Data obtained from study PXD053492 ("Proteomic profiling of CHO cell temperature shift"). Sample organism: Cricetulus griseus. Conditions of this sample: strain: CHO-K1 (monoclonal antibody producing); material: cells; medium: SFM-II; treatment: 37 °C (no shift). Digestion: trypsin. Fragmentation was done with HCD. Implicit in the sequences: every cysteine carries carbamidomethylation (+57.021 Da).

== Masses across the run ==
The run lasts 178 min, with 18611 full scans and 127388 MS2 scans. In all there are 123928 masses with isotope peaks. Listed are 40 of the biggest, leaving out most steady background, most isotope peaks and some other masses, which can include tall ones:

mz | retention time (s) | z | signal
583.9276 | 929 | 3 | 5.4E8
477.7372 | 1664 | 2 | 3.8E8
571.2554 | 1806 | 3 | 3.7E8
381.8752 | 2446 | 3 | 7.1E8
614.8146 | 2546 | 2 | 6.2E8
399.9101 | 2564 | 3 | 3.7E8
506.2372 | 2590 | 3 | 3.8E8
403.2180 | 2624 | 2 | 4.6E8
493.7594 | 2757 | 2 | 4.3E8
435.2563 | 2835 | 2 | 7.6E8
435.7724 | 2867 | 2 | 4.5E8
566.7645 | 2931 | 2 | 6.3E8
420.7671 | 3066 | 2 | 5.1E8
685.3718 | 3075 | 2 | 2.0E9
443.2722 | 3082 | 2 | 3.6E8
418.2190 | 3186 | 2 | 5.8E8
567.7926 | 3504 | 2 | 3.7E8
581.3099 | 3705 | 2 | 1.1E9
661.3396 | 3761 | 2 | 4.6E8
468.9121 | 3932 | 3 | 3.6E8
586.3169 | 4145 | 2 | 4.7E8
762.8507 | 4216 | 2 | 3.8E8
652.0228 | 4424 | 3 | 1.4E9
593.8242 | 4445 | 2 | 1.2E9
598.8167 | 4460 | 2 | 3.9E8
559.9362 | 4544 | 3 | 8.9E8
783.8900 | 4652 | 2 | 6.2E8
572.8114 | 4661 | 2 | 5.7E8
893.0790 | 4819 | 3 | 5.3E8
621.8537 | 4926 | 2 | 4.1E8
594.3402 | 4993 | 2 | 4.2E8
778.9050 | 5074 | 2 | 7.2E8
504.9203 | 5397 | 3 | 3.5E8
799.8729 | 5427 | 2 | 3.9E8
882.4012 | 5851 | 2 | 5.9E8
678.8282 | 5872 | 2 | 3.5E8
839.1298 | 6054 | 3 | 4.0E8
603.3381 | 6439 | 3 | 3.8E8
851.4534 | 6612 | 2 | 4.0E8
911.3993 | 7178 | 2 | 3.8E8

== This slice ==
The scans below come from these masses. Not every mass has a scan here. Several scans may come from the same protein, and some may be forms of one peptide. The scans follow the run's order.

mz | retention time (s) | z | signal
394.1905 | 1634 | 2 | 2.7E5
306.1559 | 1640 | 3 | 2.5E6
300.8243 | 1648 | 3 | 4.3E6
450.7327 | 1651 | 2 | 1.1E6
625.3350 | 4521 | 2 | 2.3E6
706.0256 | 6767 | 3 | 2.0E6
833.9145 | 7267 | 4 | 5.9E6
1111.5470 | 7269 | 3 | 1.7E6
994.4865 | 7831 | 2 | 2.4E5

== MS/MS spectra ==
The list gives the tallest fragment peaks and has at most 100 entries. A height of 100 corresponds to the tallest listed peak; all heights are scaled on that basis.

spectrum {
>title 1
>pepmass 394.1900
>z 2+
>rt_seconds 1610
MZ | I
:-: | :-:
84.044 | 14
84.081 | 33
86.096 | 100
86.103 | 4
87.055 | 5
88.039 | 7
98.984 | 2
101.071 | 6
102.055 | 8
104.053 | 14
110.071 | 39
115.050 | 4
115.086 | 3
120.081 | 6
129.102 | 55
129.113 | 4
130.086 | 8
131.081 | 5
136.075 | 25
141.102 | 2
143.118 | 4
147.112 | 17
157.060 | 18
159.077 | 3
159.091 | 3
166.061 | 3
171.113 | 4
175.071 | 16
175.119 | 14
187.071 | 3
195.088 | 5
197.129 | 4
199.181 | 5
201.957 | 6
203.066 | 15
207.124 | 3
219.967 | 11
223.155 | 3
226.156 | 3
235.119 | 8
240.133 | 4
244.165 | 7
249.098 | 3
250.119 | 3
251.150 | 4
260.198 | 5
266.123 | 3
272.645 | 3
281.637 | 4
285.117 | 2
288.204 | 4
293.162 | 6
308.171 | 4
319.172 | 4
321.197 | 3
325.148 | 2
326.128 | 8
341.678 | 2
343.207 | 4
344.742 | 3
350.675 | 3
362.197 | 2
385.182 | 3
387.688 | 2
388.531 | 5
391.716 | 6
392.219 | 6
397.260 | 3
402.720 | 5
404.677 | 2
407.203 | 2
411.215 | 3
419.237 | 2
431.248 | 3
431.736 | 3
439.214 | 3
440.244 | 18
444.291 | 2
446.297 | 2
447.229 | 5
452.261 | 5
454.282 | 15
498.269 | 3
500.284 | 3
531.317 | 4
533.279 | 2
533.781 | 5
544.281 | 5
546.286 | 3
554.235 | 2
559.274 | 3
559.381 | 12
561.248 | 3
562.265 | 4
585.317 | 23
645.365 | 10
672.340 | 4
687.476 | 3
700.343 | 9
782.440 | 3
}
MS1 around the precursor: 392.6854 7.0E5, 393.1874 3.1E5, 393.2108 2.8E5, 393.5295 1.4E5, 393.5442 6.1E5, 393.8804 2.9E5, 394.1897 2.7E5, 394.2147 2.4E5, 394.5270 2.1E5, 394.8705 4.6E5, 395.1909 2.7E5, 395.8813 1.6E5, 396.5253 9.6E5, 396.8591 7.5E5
Matched peaks: y(1) = 147.11, y(2) = 260.20, y(5) = 585.32, y(5)^2 = 293.16, y(6) = 700.34, y(6)^2 = 350.68, b(2) = 203.07, y(1)-18 = 129.10, y(1)-17 = 130.09, a(2) = 175.07, precursor-18^2 = 385.18, int GHL = 308.17, int MGH = 326.13, int MGHL = 439.21, imm K-17 = 84.08, imm L/I = 86.10, imm D = 88.04, imm M = 104.05, imm H = 110.07
Peptide call: SDMGHLK - 85%; alternatively other - 15%
Protein: Proliferating cell nuclear antigen (PCNA, P57761)

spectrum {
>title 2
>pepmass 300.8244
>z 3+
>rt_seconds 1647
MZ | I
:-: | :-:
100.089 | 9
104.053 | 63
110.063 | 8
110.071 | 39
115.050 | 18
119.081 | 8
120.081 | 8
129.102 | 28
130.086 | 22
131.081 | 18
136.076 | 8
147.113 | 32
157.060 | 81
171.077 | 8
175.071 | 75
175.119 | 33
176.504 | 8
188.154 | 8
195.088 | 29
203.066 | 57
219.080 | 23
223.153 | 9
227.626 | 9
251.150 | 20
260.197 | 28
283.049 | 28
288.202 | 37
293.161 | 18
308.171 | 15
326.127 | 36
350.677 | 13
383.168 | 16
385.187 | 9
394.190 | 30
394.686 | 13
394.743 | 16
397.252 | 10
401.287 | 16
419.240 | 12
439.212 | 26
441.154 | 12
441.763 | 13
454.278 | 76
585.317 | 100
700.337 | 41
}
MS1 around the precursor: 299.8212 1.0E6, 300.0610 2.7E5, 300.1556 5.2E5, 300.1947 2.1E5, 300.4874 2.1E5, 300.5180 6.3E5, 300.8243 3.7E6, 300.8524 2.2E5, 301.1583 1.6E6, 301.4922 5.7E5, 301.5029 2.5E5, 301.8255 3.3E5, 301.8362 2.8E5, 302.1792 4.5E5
Relative to scan 1, the neutral mass is about 113.09 Da heavier. Recurring here: scan 1's y(1), y(2), y(5), y(5)^2, y(6) and y(6)^2.
Matched peaks: y(1) = 147.11, y(2) = 260.20, y(3) = 397.25, y(4) = 454.28, y(5) = 585.32, y(5)^2 = 293.16, y(6) = 700.34, y(6)^2 = 350.68, y(7)^2 = 394.19, y(1)-18 = 129.10, y(1)-17 = 130.09, y(7)-18^2 = 385.19, int SD-28 = 175.07, int GH = 195.09, int SD = 203.07, int HL-28 = 223.15, int HL = 251.15, int GHL = 308.17, int MGH = 326.13, int MGHL = 439.21, int DMGH = 441.15, imm M = 104.05, imm H = 110.07
Peptide call: ISDMGHLK - 99%
Protein: Proliferating cell nuclear antigen (PCNA, P57761)

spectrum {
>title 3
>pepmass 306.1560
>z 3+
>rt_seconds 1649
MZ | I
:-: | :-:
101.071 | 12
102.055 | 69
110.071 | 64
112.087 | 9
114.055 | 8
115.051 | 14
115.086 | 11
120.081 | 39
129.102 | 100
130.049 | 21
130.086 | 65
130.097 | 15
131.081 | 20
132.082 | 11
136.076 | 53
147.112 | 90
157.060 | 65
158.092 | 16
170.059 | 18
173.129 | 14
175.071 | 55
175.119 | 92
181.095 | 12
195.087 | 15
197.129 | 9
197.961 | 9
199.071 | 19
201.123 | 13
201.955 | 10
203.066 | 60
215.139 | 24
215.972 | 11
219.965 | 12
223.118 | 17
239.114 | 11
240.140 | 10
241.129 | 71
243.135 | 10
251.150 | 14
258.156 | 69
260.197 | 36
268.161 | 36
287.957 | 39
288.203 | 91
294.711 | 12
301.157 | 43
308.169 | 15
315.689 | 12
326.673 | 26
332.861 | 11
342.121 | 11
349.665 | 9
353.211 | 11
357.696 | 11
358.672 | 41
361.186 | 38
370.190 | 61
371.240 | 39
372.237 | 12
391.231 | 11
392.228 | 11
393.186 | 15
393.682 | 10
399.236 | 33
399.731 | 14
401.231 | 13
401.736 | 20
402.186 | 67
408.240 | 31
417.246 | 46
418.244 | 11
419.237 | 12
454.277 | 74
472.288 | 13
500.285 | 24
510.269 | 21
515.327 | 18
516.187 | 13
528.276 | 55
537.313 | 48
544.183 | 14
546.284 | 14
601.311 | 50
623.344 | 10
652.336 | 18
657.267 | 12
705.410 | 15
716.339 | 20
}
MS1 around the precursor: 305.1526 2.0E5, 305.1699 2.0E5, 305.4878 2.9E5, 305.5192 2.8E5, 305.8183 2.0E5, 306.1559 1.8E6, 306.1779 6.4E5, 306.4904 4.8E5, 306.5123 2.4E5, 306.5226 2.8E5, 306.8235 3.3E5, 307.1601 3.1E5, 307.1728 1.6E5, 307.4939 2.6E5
Against scan 2, the neutral mass is about 15.99 Da heavier. The peaks in common include that scan's y(1), y(2) and y(4). Shifted by that mass, divided by the ion's charge: that scan's y(5) to 601.31, y(5)^2 to 301.16, y(6) to 716.34, y(6)^2 to 358.67, y(7)^2 to 402.19.
Matched peaks: y(1) = 147.11, y(2) = 260.20, y(4) = 454.28, y(5) = 601.31, y(5)^2 = 301.16, y(6) = 716.34, y(6)^2 = 358.67, y(7)^2 = 402.19, b(2) = 201.12, b(6) = 657.27, y(1)-18 = 129.10, y(1)-17 = 130.09, y(5)-64 = 537.31, y(6)-64 = 652.34, y(6)-64^2 = 326.67, y(6)-18^2 = 349.67, y(7)-64^2 = 370.19, y(7)-18^2 = 393.19, a(2) = 173.13, int GHL = 308.17, int M(+15.99)GH = 342.12, imm H = 110.07
Peptide call: ISDM(+15.99)GHLK - 99%
Protein: Proliferating cell nuclear antigen (PCNA, P57761)
Apparently also in the isolation window: TRLEEIR (3+, m/z 306.18): y(1) = 175.12, b(2) = 258.16, y(2) = 288.20, b(3) = 371.24, y(3) = 417.25, b(4) = 500.29, y(4) = 546.28

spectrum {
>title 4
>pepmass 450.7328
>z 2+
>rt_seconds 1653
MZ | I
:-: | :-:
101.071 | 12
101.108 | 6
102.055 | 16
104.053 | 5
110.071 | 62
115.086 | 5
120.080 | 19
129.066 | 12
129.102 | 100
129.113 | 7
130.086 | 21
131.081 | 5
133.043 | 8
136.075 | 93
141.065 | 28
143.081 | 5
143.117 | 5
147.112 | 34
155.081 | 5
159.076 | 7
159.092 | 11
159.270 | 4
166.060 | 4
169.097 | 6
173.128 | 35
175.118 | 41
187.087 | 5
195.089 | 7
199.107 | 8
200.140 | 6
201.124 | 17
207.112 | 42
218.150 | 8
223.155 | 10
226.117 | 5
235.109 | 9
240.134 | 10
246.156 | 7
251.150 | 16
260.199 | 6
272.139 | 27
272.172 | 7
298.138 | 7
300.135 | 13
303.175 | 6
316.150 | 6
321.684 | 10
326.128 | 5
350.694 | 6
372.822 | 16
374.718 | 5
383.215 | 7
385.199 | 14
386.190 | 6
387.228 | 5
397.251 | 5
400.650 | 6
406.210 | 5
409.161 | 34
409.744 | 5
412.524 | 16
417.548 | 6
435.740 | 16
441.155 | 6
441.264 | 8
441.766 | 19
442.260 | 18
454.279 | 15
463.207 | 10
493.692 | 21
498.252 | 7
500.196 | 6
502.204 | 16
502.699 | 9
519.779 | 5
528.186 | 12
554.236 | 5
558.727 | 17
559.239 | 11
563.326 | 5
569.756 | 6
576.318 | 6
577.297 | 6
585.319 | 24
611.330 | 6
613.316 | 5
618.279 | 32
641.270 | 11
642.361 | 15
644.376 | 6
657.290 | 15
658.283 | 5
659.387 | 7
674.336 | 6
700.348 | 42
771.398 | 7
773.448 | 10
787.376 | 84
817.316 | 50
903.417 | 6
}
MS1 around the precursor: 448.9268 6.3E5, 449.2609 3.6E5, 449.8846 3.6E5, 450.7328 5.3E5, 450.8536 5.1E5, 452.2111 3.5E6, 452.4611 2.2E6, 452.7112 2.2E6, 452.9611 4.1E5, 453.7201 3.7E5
The same neutral mass as scan 2, at another charge and at about the same time. The peaks in common include that scan's y(1), y(2), y(3), y(4), y(5) and y(6).
Matched peaks: y(1) = 147.11, y(2) = 260.20, y(3) = 397.25, y(4) = 454.28, y(5) = 585.32, y(6) = 700.35, y(7) = 787.38, b(2) = 201.12, b(3) = 316.15, b(6) = 641.27, y(1)-18 = 129.10, y(1)-17 = 130.09, b(3)-18 = 298.14, a(2) = 173.13, int MGH = 326.13, int DMGH = 441.16, imm K = 101.11, imm M = 104.05, imm H = 110.07
Peptide call: ISDMGHLK - 99%
Protein: Proliferating cell nuclear antigen (PCNA, P57761)

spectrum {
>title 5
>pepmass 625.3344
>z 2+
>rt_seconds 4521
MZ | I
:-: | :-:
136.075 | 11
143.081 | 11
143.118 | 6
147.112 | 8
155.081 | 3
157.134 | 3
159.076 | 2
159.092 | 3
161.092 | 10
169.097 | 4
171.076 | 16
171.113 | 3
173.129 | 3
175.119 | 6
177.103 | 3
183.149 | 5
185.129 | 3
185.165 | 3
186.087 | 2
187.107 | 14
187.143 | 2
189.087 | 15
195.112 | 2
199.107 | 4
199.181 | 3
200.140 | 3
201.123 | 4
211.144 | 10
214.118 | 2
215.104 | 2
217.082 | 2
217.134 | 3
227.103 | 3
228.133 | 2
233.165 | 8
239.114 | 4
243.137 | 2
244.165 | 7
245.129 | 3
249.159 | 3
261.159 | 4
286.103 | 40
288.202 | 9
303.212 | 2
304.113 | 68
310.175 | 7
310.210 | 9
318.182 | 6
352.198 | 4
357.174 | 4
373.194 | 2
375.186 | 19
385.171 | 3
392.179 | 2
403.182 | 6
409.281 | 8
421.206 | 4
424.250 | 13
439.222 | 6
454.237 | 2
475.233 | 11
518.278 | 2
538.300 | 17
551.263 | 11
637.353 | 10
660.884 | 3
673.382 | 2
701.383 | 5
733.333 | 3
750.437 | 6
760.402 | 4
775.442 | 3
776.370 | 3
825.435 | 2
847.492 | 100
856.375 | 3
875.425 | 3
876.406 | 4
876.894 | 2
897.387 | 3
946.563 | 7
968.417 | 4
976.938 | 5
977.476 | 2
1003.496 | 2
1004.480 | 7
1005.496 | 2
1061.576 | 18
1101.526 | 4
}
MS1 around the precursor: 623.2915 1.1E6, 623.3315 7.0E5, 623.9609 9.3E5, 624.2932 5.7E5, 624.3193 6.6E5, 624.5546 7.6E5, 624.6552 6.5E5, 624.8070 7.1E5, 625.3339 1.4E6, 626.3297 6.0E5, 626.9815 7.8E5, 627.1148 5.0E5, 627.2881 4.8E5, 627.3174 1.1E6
Matched peaks: y(1) = 147.11, y(2) = 310.18, y(3) = 439.22, y(5) = 637.35, y(6) = 750.44, y(7) = 847.49, y(7)^2 = 424.25, y(8) = 946.56, y(9) = 1061.58, b(2) = 189.09, b(3) = 304.11, b(4) = 403.18, y(3)-18 = 421.21, b(2)-18 = 171.08, b(3)-18 = 286.10, b(4)-18 = 385.17, a(2) = 161.09, a(4) = 375.19, int PL-28 = 183.15, int DV-28 = 187.11, int PL = 211.14, int DV = 215.10, int TD = 217.08, int VPL = 310.21, int VEY = 392.18, int VPLV = 409.28, int PLVVEY = 701.38, imm Y = 136.08
Peptide call: STDVPLVVEYK - 99%
Protein: Proliferating cell nuclear antigen (PCNA, P57761)

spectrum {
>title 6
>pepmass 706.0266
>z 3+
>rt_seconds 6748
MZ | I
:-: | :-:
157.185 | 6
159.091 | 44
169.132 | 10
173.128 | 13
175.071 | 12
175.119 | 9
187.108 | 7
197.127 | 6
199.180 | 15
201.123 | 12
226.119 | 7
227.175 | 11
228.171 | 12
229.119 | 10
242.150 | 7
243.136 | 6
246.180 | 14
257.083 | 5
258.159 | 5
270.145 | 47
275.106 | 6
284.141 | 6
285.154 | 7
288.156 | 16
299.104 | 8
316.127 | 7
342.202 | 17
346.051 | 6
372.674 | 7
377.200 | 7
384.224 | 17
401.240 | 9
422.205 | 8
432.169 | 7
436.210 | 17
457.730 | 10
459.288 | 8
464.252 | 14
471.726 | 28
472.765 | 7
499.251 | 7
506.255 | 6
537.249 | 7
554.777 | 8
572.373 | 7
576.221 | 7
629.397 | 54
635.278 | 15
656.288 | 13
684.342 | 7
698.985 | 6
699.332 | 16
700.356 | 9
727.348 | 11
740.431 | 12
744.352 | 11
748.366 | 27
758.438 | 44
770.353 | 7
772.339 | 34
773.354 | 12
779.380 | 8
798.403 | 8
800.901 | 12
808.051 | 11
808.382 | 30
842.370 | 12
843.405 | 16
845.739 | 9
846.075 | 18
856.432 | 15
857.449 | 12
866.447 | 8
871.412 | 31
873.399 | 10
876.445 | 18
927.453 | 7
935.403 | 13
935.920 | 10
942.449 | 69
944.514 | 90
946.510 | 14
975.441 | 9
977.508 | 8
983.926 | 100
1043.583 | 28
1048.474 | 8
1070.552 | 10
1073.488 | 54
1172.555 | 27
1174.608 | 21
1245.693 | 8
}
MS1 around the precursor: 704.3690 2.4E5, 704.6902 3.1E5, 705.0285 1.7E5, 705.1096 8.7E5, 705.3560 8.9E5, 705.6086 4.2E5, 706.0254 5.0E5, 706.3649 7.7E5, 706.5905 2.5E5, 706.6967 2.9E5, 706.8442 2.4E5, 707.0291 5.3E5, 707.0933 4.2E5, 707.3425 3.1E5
Matched peaks: y(2) = 246.18, y(3)^2 = 173.13, y(4) = 459.29, y(5) = 572.37, y(6) = 629.40, y(7) = 758.44, y(8) = 944.51, y(8)^2 = 472.77, y(9) = 1043.58, y(10) = 1174.61, b(3) = 432.17, b(5) = 576.22, b(7) = 772.34, b(8) = 871.41, b(8)^2 = 436.21, b(9) = 942.45, b(9)^2 = 471.73, b(10) = 1073.49, b(10)^2 = 537.25, b(11) = 1172.56, b(13)^2 = 744.35, y(2)-18 = 228.17, y(7)-18 = 740.43, y(8)-17^2 = 464.25, precursor-17^3 = 700.36, int PV-28 = 169.13, int PV = 197.13, int GLN = 285.15, int WE = 316.13, int GLNV = 384.22, imm W = 159.09
Peptide call: YMHSGPVVAMVWEGLNVVK - 99%
Protein: Nucleoside diphosphate kinase (LOC100765914, G3HBD4)

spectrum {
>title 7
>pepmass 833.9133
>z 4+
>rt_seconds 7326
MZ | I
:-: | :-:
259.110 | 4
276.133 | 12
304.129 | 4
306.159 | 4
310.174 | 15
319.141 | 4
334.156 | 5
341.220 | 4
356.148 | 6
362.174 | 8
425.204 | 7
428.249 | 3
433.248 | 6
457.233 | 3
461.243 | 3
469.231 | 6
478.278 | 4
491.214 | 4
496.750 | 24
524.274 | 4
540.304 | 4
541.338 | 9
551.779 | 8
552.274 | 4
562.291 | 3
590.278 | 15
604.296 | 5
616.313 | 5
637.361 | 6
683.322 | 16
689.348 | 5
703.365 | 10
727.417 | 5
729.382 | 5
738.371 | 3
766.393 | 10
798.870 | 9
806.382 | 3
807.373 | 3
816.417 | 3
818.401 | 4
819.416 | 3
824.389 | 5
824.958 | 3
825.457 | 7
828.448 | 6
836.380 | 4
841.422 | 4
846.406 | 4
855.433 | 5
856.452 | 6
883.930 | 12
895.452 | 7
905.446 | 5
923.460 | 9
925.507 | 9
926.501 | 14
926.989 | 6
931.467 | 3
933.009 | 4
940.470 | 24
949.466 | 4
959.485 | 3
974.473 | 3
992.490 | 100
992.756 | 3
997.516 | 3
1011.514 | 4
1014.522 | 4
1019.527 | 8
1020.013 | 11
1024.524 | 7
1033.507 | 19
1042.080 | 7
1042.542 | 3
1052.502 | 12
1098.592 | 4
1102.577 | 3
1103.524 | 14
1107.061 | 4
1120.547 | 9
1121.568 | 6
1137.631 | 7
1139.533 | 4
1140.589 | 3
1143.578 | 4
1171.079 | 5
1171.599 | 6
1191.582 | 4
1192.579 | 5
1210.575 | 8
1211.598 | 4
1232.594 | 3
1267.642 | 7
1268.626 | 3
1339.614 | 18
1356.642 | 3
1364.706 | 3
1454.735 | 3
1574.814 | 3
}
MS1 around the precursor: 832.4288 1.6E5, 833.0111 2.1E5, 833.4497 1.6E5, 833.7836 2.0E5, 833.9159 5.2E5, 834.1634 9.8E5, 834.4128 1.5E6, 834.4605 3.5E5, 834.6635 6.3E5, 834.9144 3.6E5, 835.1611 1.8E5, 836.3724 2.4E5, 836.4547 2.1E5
Matched peaks: y(2) = 310.17, y(3) = 425.20, y(4) = 524.27, y(5) = 637.36, y(6) = 766.39, y(7) = 895.45, y(8) = 992.49, y(8)^2 = 496.75, y(9) = 1120.55, y(10) = 1267.64, y(16)^2 = 997.52, b(3) = 341.22, b(4) = 478.28, b(8) = 824.39, b(9) = 923.46, b(10) = 1052.50, b(11) = 1139.53, b(12) = 1210.58, b(13) = 1339.61, b(15)^2 = 798.87, b(16)^2 = 855.43, b(17)^2 = 883.93, b(18)^2 = 940.47, b(19)^2 = 1033.51, b(19)^3 = 689.35, b(20)^2 = 1107.06, b(20)^3 = 738.37, b(21)^2 = 1171.08, b(26)^2 = 1454.74, y(8)-18 = 974.47, y(9)-17 = 1103.52, y(9)-18^2 = 551.78, y(9)-17^2 = 552.27, b(4)-17 = 461.24, b(8)-18 = 806.38, b(8)-17 = 807.37, b(9)-18 = 905.45, b(12)-18 = 1192.58, b(16)-18^2 = 846.41, b(18)-18^2 = 931.47, b(19)-18^2 = 1024.52, int FQ = 276.13, int WF-28 = 306.16, int WF = 334.16, int PEE = 356.15, int KEIG = 428.25, int ELVD = 457.23, int PEEL = 469.23, int PEELVD = 683.32
Peptide call: NIIHGSDSVESAEKEIGLWFQPEELVDYK - 99%
Protein: Nucleoside diphosphate kinase (LOC100765914, G3HBD4)

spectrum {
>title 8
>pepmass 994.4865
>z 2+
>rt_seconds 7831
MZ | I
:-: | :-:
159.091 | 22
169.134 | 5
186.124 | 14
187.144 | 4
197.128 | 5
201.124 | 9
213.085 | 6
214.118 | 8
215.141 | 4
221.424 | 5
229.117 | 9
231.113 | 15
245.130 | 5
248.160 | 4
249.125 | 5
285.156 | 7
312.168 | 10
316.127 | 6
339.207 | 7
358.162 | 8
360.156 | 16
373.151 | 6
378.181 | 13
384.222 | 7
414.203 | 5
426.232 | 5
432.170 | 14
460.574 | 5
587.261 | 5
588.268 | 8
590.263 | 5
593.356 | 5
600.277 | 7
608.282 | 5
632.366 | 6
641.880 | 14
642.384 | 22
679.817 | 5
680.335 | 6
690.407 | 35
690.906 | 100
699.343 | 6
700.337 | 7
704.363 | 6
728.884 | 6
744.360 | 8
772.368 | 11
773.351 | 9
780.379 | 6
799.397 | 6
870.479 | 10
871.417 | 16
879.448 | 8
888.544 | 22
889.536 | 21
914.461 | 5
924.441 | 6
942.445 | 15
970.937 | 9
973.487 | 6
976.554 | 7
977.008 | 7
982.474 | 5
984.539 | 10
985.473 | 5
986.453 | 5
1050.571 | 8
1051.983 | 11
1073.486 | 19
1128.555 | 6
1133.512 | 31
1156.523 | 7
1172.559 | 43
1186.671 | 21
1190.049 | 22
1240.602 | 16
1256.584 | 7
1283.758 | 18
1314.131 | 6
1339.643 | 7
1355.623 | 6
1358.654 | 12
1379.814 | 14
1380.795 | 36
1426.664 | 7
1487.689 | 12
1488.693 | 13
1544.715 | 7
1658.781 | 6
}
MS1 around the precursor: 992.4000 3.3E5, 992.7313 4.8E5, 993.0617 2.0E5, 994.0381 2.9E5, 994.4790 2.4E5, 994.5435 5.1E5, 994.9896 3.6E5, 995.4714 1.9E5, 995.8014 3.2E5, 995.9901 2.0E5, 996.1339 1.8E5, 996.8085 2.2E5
Compared with scan 6, the neutral mass is about 128.10 Da lighter. Recurring here: scan 6's b(3), b(8), b(9), b(10) and b(11).
Matched peaks: b(3) = 432.17, b(8) = 871.42, b(9) = 942.45, b(10) = 1073.49, b(11) = 1172.56, b(12) = 1358.65, b(12)^2 = 679.82, b(13) = 1487.69, b(14) = 1544.72, y(7)-17 = 799.40, b(9)-18 = 924.44, a(9) = 914.46, precursor-18^2 = 985.47, imm W = 159.09, b(13) isotope = 1488.69
Peptide call: YMHSGPVVAMVWEGLNVV - 85%; alternatively other - 15%
Protein: Nucleoside diphosphate kinase (LOC100765914, G3HBD4)

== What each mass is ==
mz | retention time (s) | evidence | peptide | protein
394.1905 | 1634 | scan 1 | SDMGHLK | PCNA
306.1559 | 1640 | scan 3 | ISDM(+15.99)GHLK | PCNA
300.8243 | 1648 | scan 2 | ISDMGHLK | PCNA
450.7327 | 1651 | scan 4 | ISDMGHLK | PCNA
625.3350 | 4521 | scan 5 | STDVPLVVEYK | PCNA
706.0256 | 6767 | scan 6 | YMHSGPVVAMVWEGLNVVK | Nucleoside diphosphate kinase (G3HBD4)
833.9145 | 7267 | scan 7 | NIIHGSDSVESAEKEIGLWFQPEELVDYK | Nucleoside diphosphate kinase (G3HBD4)
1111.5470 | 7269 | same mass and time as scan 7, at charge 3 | NIIHGSDSVESAEKEIGLWFQPEELVDYK | Nucleoside diphosphate kinase (G3HBD4)
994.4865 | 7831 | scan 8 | YMHSGPVVAMVWEGLNVV | Nucleoside diphosphate kinase (G3HBD4)

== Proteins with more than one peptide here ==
- Scans 1, 2, 3, 4 and 5: 3 peptides of Proliferating cell nuclear antigen (PCNA, P57761). These scans cover residues 230-248 of its 261 residues.
- Scans 6, 7 and 8: 3 peptides of Nucleoside diphosphate kinase (LOC100765914, G3HBD4). These scans cover residues 67-85 and 115-143 of its 152 residues.